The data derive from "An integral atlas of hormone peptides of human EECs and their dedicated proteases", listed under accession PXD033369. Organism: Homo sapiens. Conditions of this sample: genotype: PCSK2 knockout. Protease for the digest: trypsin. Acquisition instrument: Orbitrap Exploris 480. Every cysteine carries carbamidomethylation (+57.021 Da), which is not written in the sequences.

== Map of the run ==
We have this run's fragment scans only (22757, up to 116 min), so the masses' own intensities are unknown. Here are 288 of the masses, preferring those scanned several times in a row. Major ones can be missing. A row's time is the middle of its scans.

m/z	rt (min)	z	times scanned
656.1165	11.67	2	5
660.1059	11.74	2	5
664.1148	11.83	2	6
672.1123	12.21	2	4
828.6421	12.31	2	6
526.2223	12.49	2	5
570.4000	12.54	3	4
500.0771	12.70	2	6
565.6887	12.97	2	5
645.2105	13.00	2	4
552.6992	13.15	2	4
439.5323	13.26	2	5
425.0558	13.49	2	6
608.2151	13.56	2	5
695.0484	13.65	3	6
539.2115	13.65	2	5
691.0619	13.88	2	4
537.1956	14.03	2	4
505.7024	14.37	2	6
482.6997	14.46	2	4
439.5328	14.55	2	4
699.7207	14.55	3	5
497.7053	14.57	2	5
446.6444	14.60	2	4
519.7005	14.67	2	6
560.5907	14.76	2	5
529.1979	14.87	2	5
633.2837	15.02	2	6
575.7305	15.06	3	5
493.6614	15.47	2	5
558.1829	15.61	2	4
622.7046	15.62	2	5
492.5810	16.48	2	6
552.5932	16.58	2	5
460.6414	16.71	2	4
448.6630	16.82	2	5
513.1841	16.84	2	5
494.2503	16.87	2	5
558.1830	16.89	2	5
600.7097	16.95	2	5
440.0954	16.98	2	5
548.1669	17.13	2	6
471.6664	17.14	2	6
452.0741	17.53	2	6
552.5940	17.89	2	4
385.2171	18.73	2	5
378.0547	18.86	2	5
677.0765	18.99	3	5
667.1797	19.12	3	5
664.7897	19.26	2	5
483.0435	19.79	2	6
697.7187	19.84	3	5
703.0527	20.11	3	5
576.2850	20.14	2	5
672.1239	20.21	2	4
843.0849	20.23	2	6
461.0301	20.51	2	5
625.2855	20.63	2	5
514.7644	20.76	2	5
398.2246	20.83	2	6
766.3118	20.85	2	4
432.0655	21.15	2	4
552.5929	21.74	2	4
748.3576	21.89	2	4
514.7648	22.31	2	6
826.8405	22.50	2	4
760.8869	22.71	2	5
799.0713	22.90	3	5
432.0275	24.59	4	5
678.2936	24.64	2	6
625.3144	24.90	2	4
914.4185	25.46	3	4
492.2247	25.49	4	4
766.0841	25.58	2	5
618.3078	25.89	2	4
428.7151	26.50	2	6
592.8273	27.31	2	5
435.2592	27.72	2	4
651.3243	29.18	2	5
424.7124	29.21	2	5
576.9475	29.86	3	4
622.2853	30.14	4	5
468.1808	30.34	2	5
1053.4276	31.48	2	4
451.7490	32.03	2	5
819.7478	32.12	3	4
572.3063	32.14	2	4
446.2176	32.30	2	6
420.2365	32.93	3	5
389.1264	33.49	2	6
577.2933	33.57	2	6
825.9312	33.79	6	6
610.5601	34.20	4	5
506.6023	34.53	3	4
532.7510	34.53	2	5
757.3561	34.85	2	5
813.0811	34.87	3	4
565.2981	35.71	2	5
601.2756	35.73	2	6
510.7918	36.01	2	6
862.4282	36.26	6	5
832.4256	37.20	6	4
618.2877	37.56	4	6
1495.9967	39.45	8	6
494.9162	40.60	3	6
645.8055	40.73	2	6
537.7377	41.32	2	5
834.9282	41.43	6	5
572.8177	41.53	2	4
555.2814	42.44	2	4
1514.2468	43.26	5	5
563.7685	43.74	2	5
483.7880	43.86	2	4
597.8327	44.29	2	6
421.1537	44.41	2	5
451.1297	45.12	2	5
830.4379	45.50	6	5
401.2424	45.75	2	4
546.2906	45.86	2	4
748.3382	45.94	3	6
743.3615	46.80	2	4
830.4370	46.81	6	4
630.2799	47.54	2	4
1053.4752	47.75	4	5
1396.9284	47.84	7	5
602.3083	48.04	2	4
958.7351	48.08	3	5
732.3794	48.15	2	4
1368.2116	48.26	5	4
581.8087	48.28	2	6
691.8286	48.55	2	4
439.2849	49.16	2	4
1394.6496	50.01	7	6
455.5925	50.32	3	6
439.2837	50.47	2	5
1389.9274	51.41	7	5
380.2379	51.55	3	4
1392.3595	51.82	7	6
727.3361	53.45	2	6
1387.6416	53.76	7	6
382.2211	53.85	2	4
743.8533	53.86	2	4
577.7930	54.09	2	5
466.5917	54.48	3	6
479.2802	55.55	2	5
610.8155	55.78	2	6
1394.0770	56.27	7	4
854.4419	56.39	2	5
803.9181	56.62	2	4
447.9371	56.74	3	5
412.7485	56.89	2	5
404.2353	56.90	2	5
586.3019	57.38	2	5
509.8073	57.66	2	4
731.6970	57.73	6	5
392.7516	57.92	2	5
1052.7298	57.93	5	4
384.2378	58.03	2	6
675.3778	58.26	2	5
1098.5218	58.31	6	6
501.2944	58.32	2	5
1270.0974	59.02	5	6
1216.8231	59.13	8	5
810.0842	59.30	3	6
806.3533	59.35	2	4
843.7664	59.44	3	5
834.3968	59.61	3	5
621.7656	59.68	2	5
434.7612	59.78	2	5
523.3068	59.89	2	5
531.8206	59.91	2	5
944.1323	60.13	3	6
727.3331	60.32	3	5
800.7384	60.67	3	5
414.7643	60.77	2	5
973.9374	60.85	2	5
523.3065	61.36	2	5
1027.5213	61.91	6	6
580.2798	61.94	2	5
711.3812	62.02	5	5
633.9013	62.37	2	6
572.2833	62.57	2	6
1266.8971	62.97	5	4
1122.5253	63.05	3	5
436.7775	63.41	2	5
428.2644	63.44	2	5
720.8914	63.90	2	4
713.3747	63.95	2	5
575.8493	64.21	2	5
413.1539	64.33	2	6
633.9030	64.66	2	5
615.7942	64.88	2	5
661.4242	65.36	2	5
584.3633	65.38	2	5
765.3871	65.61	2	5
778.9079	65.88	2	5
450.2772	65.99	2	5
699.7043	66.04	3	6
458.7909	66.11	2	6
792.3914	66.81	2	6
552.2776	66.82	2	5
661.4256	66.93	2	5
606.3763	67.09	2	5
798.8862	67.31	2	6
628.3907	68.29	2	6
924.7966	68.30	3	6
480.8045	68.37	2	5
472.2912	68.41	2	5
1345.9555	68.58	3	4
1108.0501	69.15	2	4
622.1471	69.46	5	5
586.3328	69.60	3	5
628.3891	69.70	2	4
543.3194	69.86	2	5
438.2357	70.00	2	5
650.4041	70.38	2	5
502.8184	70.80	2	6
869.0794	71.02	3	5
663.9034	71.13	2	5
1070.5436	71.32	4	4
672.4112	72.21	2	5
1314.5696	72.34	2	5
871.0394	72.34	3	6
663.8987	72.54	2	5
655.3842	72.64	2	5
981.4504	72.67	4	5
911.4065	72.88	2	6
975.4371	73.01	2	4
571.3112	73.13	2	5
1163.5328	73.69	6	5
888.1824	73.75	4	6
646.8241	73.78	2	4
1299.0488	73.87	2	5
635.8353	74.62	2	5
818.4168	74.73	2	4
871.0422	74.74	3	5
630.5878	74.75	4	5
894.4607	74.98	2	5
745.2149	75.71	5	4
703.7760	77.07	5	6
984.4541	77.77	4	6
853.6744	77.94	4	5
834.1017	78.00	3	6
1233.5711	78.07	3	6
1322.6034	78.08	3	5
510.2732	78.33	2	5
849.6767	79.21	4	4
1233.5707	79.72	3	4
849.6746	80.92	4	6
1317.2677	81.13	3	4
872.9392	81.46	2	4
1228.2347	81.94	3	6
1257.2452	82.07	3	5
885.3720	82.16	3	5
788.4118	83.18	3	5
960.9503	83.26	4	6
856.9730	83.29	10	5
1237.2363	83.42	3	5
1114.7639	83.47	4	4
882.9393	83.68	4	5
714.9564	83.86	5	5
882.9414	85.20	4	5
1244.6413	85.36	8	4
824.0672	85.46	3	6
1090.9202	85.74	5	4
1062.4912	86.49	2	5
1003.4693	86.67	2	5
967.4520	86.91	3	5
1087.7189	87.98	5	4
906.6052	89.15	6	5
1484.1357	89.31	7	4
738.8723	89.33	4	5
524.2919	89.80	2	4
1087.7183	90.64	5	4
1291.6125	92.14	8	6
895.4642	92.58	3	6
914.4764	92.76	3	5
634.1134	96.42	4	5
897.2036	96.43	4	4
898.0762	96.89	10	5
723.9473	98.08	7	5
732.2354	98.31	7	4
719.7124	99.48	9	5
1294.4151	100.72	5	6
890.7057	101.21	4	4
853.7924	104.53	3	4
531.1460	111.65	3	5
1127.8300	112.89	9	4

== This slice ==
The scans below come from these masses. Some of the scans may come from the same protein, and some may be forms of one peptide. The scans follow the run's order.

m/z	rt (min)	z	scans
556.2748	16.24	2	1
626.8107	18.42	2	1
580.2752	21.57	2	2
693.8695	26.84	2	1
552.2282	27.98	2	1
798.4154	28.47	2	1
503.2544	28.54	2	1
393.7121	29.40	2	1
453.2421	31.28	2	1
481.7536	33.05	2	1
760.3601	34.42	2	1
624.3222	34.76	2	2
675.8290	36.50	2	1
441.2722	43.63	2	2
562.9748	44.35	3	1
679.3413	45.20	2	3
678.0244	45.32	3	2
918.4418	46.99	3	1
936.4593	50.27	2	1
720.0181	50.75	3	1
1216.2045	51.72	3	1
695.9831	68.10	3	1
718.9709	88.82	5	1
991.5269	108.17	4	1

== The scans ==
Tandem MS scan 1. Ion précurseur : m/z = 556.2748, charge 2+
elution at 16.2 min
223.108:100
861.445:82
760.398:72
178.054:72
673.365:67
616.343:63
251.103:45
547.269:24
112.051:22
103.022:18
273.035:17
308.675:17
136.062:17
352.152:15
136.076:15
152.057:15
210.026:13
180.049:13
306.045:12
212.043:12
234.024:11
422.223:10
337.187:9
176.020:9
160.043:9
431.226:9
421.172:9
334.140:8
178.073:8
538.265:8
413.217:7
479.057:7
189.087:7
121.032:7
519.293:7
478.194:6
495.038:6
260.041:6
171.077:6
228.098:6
Explained peaks: y5 519.293; y6 +P 616.343; y6^2 308.675; y7 +G 673.365; y7^2 337.187; y8 +S 760.398; y9 +T 861.445; y9^2 431.226; b2 +SY 251.103; b3 +T 352.152; y9-H2O^2 422.223; b3-H2O 334.140; b4-H2O 421.172; b5-H2O 478.194; a2 223.108; prec-H2O^2 547.269; internal TS-H2O 171.077; internal TS 189.087; Imm-Y 136.076
Rank 1: SYTSGPGSRIS
Certainty: high, 99%
From: Keratin, type II cytoskeletal 8 (KRT8, P05787) (or a close relative)

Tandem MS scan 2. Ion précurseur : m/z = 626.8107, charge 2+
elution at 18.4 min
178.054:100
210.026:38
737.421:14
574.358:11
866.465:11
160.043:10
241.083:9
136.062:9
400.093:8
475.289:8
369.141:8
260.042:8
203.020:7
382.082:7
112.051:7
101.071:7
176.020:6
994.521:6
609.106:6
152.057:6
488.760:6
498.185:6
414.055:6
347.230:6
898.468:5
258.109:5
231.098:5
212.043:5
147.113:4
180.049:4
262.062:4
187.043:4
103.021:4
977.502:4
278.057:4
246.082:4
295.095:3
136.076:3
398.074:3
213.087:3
Explained peaks: y1 +K 147.113; y3 +TV 347.230; y4 +Q 475.289; y5 +V 574.358; y6 +Y 737.421; y7 +E 866.465; y8 +Q 994.521; y8-NH3 977.502; y8-H2O^2 488.760; b2-H2O 241.083; b3-H2O 369.141; b4-H2O 498.185; a2 231.098; Imm-Q 101.071; Imm-Y 136.076
Rank 1: EEQEYVQTVK
Certainty: high, 99%
From: Annexin A1 (ANXA1, P04083)

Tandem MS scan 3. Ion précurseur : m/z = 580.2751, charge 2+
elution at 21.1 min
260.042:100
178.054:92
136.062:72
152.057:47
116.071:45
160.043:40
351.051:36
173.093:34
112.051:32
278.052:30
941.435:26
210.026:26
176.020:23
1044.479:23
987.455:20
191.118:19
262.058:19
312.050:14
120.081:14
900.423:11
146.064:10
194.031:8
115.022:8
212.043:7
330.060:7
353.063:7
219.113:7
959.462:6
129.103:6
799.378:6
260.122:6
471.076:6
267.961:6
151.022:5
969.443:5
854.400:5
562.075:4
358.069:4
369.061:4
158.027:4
Explained peaks: y1 +P 116.071; y2 +G 173.093; y3 +S 260.122; y8 854.400; y9 +S 941.435; b2 +AF 219.113; b7 799.378; b8 +T 900.423; b9 +S 987.455; b10 +G 1044.479; b9-H2O 969.443; a2 191.118; a9 959.462; Imm-F 120.081
Rank 1: AFSSRSYTSGP
Certainty: high, 99%
From: Keratin, type II cytoskeletal 8 (KRT8, P05787) (or a close relative)

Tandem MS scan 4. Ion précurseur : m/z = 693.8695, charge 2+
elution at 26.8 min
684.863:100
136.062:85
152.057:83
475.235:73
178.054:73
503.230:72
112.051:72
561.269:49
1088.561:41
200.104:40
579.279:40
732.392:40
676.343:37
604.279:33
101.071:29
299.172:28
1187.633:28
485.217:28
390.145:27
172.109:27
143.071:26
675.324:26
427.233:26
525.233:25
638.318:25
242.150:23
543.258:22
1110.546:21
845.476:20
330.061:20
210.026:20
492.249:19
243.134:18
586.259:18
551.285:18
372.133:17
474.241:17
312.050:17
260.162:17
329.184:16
Explained peaks: y2 +QL 260.162; y6 732.392; y7 +I 845.476; y9 +DQ 1088.561; y10 +V 1187.633; b2 +QA 200.104; b3 +V 299.172; y2-H2O 242.150; y2-NH3 243.134; b5-NH3 525.233; b6-NH3 638.318; b10-NH3 1110.546; a1 101.071; a2 172.109; prec-H2O^2 684.863
Rank 1: QAVDQIKSQEQL
Certainty: fairly high, 90%
From: Ezrin (EZR, P15311)

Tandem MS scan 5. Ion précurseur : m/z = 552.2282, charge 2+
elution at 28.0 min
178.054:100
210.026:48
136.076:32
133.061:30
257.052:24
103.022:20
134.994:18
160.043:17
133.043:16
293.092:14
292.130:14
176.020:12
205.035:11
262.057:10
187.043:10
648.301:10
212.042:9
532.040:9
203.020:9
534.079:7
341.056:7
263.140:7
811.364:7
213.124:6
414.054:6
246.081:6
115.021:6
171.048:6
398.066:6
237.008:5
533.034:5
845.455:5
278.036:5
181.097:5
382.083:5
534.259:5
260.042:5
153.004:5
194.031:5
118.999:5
Explained peaks: y1 +N 133.061; y2 +C 293.092; b2 +YQ 292.130; b4 +LE 534.259; b5 +N 648.301; b6 +Y 811.364; Imm-C(cam) 133.043; Imm-Y 136.076
Rank 1: YQLENYCN
Certainty: high, 99%
From: Insulin (INS, P01308)

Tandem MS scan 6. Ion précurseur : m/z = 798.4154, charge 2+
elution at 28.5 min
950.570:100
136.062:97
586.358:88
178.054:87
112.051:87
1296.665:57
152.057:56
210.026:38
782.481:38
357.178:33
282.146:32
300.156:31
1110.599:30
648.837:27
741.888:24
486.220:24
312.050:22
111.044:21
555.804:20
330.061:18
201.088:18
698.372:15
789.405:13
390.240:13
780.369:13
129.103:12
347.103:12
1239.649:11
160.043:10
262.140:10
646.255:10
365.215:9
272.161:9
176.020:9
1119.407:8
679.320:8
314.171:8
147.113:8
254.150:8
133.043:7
Explained peaks: y1 +K 147.113; y2 +D 262.140; y3 +K 390.240; y5 +PV 586.358; y7 +PV 782.481; y9 +PA 950.570; y10 +C 1110.599; y10^2 555.804; y11 +E 1239.649; y12 +G 1296.665; y12^2 648.837; y13^2 +V 698.372; y14^2 +S 741.888; b2 +(ac)-AS 201.088; b3 +V 300.156; b4 +G 357.178; b5 +E 486.220; b6 +C 646.255; y1-H2O 129.103; b3-H2O 282.146; a3 272.161; prec-H2O^2 789.405; internal GEC 347.103; Imm-C(cam) 133.043
Rank 1: (ac)-ASVGECPAPVPVKDK
Certainty: high, 99%
From: ATP synthase F(0) complex subunit f, mitochondrial (ATP5MF, P56134)

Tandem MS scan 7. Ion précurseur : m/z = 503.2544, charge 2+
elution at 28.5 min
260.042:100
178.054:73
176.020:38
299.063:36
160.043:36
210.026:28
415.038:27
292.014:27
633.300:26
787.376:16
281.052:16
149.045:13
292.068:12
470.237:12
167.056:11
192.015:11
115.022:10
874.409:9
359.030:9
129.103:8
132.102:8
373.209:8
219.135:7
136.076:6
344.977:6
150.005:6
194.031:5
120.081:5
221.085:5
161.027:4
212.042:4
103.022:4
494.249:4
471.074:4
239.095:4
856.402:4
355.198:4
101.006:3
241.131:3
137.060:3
Explained peaks: y1 +L 132.102; y2 +S 219.135; y4 +PG 373.209; b4 470.237; b5 +Y 633.300; b7 +PG 787.376; b8 +S 874.409; y4-H2O 355.198; b2-NH3 241.131; b8-H2O 856.402; prec-H2O^2 494.249; Imm-Y 136.076
Rank 1: TRPDYPGSL
Certainty: high, 99%
From: Transmembrane channel-like protein 5 (TMC5, Q6UXY8)

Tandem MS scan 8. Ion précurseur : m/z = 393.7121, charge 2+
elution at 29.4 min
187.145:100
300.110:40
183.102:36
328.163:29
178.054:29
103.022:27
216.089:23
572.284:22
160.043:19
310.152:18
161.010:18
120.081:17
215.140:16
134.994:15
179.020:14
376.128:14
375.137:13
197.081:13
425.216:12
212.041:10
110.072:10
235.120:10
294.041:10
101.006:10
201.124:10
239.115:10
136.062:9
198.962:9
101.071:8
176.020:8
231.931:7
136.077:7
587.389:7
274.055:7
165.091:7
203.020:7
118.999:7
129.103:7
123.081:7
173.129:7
Explained peaks: y3 +HTA 328.163; y4 +P 425.216; y5 +F 572.284; b2 +TI 215.140; y3-H2O 310.152; a2 187.145; Imm-H 110.072; Imm-F 120.081
Rank 1: TIFPHTA
Certainty: fairly high, 90%
From: BAR/IMD domain-containing adapter protein 2-like 1 (BAIAP2L1, Q9UHR4)

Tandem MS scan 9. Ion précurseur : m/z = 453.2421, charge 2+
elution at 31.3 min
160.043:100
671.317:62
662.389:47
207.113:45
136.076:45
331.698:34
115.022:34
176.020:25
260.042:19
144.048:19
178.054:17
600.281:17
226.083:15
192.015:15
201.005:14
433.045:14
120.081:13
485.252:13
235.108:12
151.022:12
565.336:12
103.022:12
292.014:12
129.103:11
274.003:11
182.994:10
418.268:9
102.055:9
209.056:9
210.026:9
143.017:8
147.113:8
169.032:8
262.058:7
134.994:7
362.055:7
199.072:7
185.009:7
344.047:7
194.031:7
Explained peaks: y1 +K 147.113; y4 +ATV 418.268; y5 +F 565.336; y6 +P 662.389; y6^2 331.698; y1-H2O 129.103; b2-H2O 226.083; a1 102.055; Imm-F 120.081
Rank 1: ENPFATVK
Certainty: high, 98%
From: BAR/IMD domain-containing adapter protein 2-like 1 (BAIAP2L1, Q9UHR4)

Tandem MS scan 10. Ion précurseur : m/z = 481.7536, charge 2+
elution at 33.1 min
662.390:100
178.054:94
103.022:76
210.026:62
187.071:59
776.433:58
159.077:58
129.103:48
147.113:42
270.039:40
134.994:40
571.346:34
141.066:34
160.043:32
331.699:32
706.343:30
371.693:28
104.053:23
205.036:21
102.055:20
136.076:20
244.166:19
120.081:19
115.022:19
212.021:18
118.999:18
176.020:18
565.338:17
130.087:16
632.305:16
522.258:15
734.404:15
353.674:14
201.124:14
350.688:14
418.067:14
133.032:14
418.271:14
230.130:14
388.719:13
Compared with scan 9, this peptide measures about 57.02 Da heavier. The peaks in common include scan 9's y1, y4, y5, y6 and y6^2.
Explained peaks: y1 +K 147.113; y4 +ATV 418.271; y5 +F 565.338; y6 +P 662.390; y6^2 331.699; y7 +N 776.433; y7^2 388.719; b2 +GE 187.071; y1-H2O 129.103; y1-NH3 130.087; y4-NH3^2 201.124; a2 159.077; Imm-E 102.055; Imm-F 120.081
Rank 1: GENPFATVK
Certainty: high, 99%
From: BAR/IMD domain-containing adapter protein 2-like 1 (BAIAP2L1, Q9UHR4)

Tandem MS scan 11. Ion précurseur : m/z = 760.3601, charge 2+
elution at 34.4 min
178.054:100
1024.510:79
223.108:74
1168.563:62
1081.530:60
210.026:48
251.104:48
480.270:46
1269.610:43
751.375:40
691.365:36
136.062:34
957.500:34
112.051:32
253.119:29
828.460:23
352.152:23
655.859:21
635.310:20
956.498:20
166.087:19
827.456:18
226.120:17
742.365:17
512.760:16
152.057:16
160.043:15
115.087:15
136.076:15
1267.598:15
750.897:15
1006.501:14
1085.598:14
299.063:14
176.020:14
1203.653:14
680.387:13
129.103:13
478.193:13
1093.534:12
Against scan 1, this peptide measures about 408.17 Da heavier. Shared peaks include scan 1's b2 and b3. Shifted by that mass, divided by the ion's charge: that scan's y6 to 1024.510 (y10 here), y6^2 to 512.760 (y10^2 here), y7 to 1081.530 (y11 here), y8 to 1168.563 (y12 here), y9 to 1269.610 (y13 here).
Explained peaks: y1 +F 166.087; y2 +S 253.119; y10 1024.510; y10^2 512.760; y11 +G 1081.530; y12 +S 1168.563; y13 +T 1269.610; y13^2 635.310; b2 +SY 251.104; b3 +T 352.152; b10 1006.501; b11 +S 1093.534; b13 +SS 1267.598; b5-H2O 478.193; a2 223.108; Imm-Y 136.076
Rank 1: SYTSGPGSRISSSSF
Certainty: high, 99%
From: Keratin, type II cytoskeletal 8 (KRT8, P05787) (or a close relative)

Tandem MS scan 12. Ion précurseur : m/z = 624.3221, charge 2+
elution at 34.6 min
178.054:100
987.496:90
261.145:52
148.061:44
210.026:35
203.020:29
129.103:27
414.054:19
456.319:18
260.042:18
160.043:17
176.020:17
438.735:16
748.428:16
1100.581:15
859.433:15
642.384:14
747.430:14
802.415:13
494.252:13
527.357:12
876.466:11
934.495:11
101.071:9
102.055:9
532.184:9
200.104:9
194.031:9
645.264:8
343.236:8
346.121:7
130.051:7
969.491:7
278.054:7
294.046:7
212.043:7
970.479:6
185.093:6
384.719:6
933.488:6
Explained peaks: y1 +E 148.061; y2 +L 261.145; b3 +KIT 343.236; b4 +I 456.319; b5 +A 527.357; b6 +D 642.384; b7 +C 802.415; b8 +G 859.433; b9 +Q 987.496; b9^2 494.252; b10 +L 1100.581; y1-H2O 130.051; b9-H2O 969.491; internal CGQ 346.121; Imm-Q 101.071; Imm-E 102.055
Rank 1: KITIADCGQLE
Certainty: high, 99%
From: Peptidyl-prolyl cis-trans isomerase A (PPIA, P62937)

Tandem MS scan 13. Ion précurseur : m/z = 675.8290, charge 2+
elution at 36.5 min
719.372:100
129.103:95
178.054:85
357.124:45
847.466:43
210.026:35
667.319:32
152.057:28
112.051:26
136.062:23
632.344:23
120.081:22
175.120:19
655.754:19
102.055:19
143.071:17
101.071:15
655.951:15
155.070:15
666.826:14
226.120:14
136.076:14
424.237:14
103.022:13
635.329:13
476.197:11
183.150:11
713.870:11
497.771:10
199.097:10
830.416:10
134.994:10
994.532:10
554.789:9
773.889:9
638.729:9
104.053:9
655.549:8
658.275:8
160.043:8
Explained peaks: y1 +R 175.120; y5 632.344; y6 +S 719.372; y7 +K 847.466; y7^2 424.237; y8 +F 994.532; y8^2 497.771; y9^2 +N 554.789; b3 +(pyro)-QMN 357.124; prec-H2O^2 666.826; prec-NH3^2 667.319; Imm-Q 101.071; Imm-E 102.055; Imm-M 104.053; Imm-F 120.081
Rank 1: (pyro)-QMNFKSNTLER
Certainty: high, 99%
From: Specifically androgen-regulated gene protein (SARG, Q9BW04)

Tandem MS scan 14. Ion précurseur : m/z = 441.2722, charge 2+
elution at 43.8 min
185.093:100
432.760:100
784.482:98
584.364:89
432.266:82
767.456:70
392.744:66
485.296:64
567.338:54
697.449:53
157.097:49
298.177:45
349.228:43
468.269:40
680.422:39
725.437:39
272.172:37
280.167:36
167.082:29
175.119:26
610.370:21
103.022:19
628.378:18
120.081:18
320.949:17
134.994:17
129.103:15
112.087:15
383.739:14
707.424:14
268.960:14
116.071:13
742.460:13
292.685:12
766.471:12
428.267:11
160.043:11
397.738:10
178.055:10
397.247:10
Explained peaks: y1 +R 175.119; y2 +P 272.172; y3 +R 428.267; y5 +RL 697.449; y5^2 349.228; b2 +SP 185.093; b5 +RLR 610.370; b6 +P 707.424; y5-NH3 680.422; b2-H2O 167.082; a2 157.097; prec-H2O^2 432.266; prec-NH3^2 432.760; Imm-R-NH3 112.087
Rank 1: SPRLRPR
Certainty: medium, 80%
From: Microtubule-associated serine/threonine-protein kinase 3 (MAST3, O60307), if the peptide is right

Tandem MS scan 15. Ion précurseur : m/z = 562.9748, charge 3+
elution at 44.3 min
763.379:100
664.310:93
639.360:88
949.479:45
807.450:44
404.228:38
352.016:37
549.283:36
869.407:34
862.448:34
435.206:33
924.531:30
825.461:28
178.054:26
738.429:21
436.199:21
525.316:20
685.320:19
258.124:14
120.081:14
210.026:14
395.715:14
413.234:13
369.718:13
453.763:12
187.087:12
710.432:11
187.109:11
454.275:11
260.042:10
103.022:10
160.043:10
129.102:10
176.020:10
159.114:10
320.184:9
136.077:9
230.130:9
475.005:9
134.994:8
Explained peaks: y3 +TCR 436.199; y4 +L 549.283; y5 +D 664.310; y6 +V 763.379; y7 +V 862.448; y8 +S 949.479; b4 454.275; b5 +A 525.316; b6 +N 639.360; b6^2 320.184; b7 +V 738.429; b7^2 369.718; b8 +S 825.461; b8^2 413.234; b9 +V 924.531; b2-NH3^2 120.081; b8-H2O 807.450; b8-H2O^2 404.228; b9-H2O^2 453.763; a7 710.432; internal VS-CO 159.114; internal VS 187.109
Rank 1: RVPTANVSVVDLTCR
Certainty: high, 99%
From: Glyceraldehyde-3-phosphate dehydrogenase (GAPDH, P04406)

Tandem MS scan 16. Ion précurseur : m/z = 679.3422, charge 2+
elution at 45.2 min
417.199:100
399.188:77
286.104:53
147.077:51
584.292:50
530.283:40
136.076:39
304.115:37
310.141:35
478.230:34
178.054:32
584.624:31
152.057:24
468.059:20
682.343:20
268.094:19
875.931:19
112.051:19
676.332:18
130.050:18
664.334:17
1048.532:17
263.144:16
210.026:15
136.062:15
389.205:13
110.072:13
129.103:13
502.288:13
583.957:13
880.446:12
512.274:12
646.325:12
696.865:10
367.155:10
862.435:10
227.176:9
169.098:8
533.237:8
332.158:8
Explained peaks: y1 +Q 147.077; y2 +Y 310.141; y4 +PA 478.230; y6 +PT 676.332; b7 682.343; b9 +PT 880.446; b11 +PA 1048.532; y1-NH3 130.050; b7-H2O 664.334; b9-H2O 862.435; Imm-Y 136.076
Rank 1: EPSAPSIPTPAYQ
Certainty: medium, 80%
From: Programmed cell death 6-interacting protein (PDCD6IP, Q8WUM4), if the peptide is right

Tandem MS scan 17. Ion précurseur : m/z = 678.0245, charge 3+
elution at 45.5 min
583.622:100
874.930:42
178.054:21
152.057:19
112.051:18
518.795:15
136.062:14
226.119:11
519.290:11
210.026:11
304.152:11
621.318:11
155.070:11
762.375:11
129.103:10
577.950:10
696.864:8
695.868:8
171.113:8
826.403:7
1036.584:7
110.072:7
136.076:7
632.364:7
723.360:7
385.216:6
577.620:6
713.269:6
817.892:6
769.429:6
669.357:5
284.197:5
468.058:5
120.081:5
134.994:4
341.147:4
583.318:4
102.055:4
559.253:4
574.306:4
Explained peaks: y3 +PTS 304.152; y6 +LSK 632.364; y7 +H 769.429; y7^2 385.216; y10 +PGL 1036.584; y10^2 518.795; y11^2 +E 583.318; y14^2 +DQD 762.375; y15^2 +Q 826.403; y16^2 +P 874.930; y16^3 583.622; y17^3 +L 621.318; b2 +LG 171.113; b3 +L 284.197; y11-H2O^2 574.306; y15-NH3^2 817.892; internal PQD 341.147; Imm-E 102.055; Imm-H 110.072
Rank 1: LGLPQDQDEPGLHLSKPTS
Certainty: high, 99%
From: Specifically androgen-regulated gene protein (SARG, Q9BW04)

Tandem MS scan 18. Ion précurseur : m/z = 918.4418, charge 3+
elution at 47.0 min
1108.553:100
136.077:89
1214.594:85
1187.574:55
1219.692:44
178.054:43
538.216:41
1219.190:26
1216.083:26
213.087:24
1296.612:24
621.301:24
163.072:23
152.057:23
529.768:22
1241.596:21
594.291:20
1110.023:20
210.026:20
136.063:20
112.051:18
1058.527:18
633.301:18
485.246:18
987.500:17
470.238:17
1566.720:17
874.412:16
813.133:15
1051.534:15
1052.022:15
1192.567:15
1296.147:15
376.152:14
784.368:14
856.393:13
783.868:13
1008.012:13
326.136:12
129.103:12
Compared with scan 7, the neutral mass is about 1747.81 Da heavier. Shared peaks include that scan's b4, b5 and b8.
Explained peaks: y2 +SG 163.072; y3 +Y 326.136; y5 +PD 538.216; y11 1192.567; y14 +PNY 1566.720; y14^2 783.868; b4 470.238; b5 +Y 633.301; b8 +PGS 874.412; b9 +L 987.500; b10 +A 1058.527; b10^2 529.768; b11 +E 1187.574; b11^2 594.291; b18^2 1008.012; b19^2 +S 1051.534; b20^2 +N 1108.553; b22^2 +PD 1214.594; b8-H2O 856.393; b9-H2O^2 485.246; internal PD 213.087; internal PDY 376.152; Imm-Y 136.077; y14^2 isotope 784.368
Rank 1: TRPDYPGSLAEPNYPRSLSNPDYSG
Certainty: high, 99%
From: Transmembrane channel-like protein 5 (TMC5, Q6UXY8)

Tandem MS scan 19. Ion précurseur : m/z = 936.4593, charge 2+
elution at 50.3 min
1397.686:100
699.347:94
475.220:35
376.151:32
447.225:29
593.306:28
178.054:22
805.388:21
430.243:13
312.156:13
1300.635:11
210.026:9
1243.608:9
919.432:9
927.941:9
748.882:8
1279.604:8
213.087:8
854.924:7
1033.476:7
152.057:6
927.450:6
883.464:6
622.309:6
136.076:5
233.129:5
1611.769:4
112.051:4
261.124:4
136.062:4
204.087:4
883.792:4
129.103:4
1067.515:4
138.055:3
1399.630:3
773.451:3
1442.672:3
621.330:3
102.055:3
Explained peaks: y4 430.243; y5 +Y 593.306; y7 +PD 805.388; y8 +N 919.432; y9 +N 1033.476; y11 +PL 1243.608; y11^2 622.309; y12 +G 1300.635; y13 +P 1397.686; y13^2 699.347; y14^2 +V 748.882; y15 +D 1611.769; y16^2 +P 854.924; b2 +YP 261.124; b3 +D 376.151; b4 +V 475.220; b10 1067.515; b12 +PD 1279.604; b13 +Y 1442.672; a2 233.129; a4 447.225; prec-H2O^2 927.450; prec-NH3^2 927.941; internal PD 213.087; internal PDV 312.156; Imm-Y 136.076
Rank 1: YPDVPGPLNNPDYPGTR
Certainty: high, 99%
From: Transmembrane channel-like protein 5 (TMC5, Q6UXY8)

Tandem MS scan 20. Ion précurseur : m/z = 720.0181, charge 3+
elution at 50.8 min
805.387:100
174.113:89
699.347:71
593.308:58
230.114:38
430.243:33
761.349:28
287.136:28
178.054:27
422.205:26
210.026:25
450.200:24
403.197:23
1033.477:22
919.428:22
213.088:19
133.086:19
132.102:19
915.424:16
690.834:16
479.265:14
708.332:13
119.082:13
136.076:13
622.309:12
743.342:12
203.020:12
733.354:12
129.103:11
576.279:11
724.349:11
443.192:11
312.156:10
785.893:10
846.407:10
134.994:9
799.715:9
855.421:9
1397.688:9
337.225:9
Relative to scan 19, the neutral mass is about 286.13 Da heavier. Shared peaks include scan 19's y4, y5, y7, y8, y9, y11^2, y13 and y13^2. Shifted by that mass: that scan's b4 to 761.349 (b7 here).
Explained peaks: y4 430.243; y5 +Y 593.308; y6 +D 708.332; y7 +P 805.387; y7^2 403.197; y8 +N 919.428; y9 +N 1033.477; y11^2 +PL 622.309; y13 +PG 1397.688; y13^2 699.347; b2 +TQ 230.114; b3 +G 287.136; b4 +Y 450.200; b7 +PDV 761.349; b9 +PG 915.424; y5-NH3 576.279; y13-NH3^2 690.834; y16-NH3^2 846.407; b2-NH3 213.088; b7-H2O 743.342; a4 422.205; a7 733.354; internal PDV 312.156; internal PGPLN 479.265; Imm-Y 136.076
Rank 1: TQGYPDVPGPLNNPDYPGTR
Certainty: high, 99%
From: Transmembrane channel-like protein 5 (TMC5, Q6UXY8)

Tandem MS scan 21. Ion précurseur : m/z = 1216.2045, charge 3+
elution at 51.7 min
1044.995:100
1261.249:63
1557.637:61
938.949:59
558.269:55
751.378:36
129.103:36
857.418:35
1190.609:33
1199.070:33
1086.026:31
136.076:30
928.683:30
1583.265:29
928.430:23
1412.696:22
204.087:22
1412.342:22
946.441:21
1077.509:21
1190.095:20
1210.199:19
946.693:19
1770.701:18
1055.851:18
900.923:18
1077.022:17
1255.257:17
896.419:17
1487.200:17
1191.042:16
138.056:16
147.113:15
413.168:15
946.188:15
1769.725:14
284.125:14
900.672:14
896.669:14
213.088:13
Explained peaks: no ion series assigned
Rank 1: no peptide assigned

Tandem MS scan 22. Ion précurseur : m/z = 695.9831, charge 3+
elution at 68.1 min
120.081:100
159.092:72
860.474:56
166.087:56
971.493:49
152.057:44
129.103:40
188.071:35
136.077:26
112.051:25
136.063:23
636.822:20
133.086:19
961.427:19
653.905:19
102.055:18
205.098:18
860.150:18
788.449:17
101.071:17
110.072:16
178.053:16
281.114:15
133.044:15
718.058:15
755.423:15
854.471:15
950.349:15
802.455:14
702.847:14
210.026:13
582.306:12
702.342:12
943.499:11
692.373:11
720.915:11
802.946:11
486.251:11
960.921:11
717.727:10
Explained peaks: y1 +F 166.087; y2 +D 281.114; b8 971.493; b8^2 486.251; b11^2 +PGF 636.822; b12^2 +M 702.342; b17^2 960.921; a8 943.499; Imm-Q 101.071; Imm-H 110.072; Imm-F 120.081; Imm-C(cam) 133.044; b12^2 isotope 702.847; b17^2 isotope 961.427
Rank 1: GSCFHRIIPGFMCQGGDF
Certainty: fairly high, 90%
From: Peptidyl-prolyl cis-trans isomerase A (PPIA, P62937) (or a close relative)

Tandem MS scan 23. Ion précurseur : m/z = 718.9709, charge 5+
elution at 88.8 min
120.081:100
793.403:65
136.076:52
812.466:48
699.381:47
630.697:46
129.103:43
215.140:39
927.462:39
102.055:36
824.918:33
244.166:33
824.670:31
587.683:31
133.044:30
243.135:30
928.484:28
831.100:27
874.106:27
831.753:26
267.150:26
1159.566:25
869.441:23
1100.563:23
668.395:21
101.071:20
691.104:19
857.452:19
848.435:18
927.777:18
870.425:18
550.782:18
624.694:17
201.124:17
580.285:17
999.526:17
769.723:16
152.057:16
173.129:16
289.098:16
Explained peaks: y2 +PK 244.166; y7 857.452; y8 +A 928.484; y9 +A 999.526; y10 +C 1159.566; y10^2 580.285; y20^3 769.723; y21^3 +A 793.403; y22^3 +I 831.100; b2 +VT 201.124; b6 699.381; b7 +I 812.466; b9 +CQ 1100.563; b9^2 550.782; y1-H2O 129.103; a2 173.129; Imm-Q 101.071; Imm-E 102.055; Imm-C(cam) 133.044; Imm-Y 136.076
Rank 1: VTNRDIICQIAYARIEGDMIVCAAYAHELPK
Certainty: fairly high, 90%
From: Large ribosomal subunit protein uL18 (RPL5, P46777)

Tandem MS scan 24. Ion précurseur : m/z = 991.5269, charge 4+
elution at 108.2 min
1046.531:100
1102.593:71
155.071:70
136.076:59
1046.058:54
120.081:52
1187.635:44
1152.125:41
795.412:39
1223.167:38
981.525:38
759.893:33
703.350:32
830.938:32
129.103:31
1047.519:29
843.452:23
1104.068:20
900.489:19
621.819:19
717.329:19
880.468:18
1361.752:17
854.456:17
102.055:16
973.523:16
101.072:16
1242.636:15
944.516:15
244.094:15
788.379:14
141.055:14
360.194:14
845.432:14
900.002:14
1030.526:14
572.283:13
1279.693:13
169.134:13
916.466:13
Explained peaks: y8 845.432; y9 +A 916.466; y16^2 843.452; y17^2 +L 900.002; y18^2 +Y 981.525; y19^2 +E 1046.058; y20^2 +L 1102.593; y21^2 +V 1152.125; y22^2 +A 1187.635; y23^2 +A 1223.167; y24^2 +L 1279.693; b12^2 572.283; b13 +V 1242.636; b13^2 621.819; b14^2 +Y 703.350; b15^2 +L 759.893; b16^2 +A 795.412; b17^2 +A 830.938; b18^2 +V 880.468; y1-H2O 129.103; internal PVY 360.194; Imm-E 102.055; Imm-Y 136.076
Rank 1: GNYAERVGAGAPVYLAAVLEYLTAEILELAGNAARDNK
Certainty: fairly high, 90%
From: Histone H2A type 1-C (H2AC6, Q93077) (or a close relative)

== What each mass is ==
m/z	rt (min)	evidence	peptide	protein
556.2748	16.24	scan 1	SYTSGPGSRIS	KRT8 (or a close relative)
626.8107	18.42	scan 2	EEQEYVQTVK	ANXA1
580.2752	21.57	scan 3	AFSSRSYTSGP	KRT8 (or a close relative)
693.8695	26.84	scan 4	QAVDQIKSQEQL	EZR
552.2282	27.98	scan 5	YQLENYCN	INS
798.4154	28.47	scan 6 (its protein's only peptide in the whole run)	(ac)-ASVGECPAPVPVKDK	ATP5MF (rests on one peptide)
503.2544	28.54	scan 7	TRPDYPGSL	TMC5
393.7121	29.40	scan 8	TIFPHTA	BAIAP2L1
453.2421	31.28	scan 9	ENPFATVK	BAIAP2L1
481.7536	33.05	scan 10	GENPFATVK	BAIAP2L1
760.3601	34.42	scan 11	SYTSGPGSRISSSSF	KRT8 (or a close relative)
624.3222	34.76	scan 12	KITIADCGQLE	PPIA
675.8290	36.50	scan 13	(pyro)-QMNFKSNTLER	SARG
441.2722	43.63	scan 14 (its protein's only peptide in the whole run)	SPRLRPR (uncertain)	MAST3, if the peptide is right (rests on one peptide)
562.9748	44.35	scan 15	RVPTANVSVVDLTCR	GAPDH
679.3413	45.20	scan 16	EPSAPSIPTPAYQ (uncertain)	PDCD6IP, if the peptide is right
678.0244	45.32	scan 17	LGLPQDQDEPGLHLSKPTS	SARG
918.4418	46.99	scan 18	TRPDYPGSLAEPNYPRSLSNPDYSG	TMC5
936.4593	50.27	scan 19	YPDVPGPLNNPDYPGTR	TMC5
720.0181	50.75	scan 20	TQGYPDVPGPLNNPDYPGTR	TMC5
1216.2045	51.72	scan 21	unknown	-
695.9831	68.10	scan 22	GSCFHRIIPGFMCQGGDF	PPIA (or a close relative)
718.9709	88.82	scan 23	VTNRDIICQIAYARIEGDMIVCAAYAHELPK	RPL5
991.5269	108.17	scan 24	GNYAERVGAGAPVYLAAVLEYLTAEILELAGNAARDNK	H2AC6 (or a close relative)

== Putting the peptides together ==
- Scans 1, 3 and 11: 3 peptides of Keratin, type II cytoskeletal 8 (KRT8, P05787). These scans cover residues 19-38 of its 483 residues.
- Scans 7, 18, 19 and 20: 4 peptides of Transmembrane channel-like protein 5 (TMC5, Q6UXY8). These scans cover residues 32-51 and 61-85 of its 1006 residues.
- Scans 8, 9 and 10: 3 peptides of BAR/IMD domain-containing adapter protein 2-like 1 (BAIAP2L1, Q9UHR4). These scans cover residues 346-352 and 488-496 of its 511 residues.
- Scans 12 and 22: 2 peptides of Peptidyl-prolyl cis-trans isomerase A (PPIA, P62937). These scans cover residues 50-67 and 155-165 of its 165 residues. 1 of the peptides could also come from a close relative.
- Scans 13 and 17: 2 peptides of Specifically androgen-regulated gene protein (SARG, Q9BW04). These scans cover residues 354-372 and 476-486 of its 601 residues.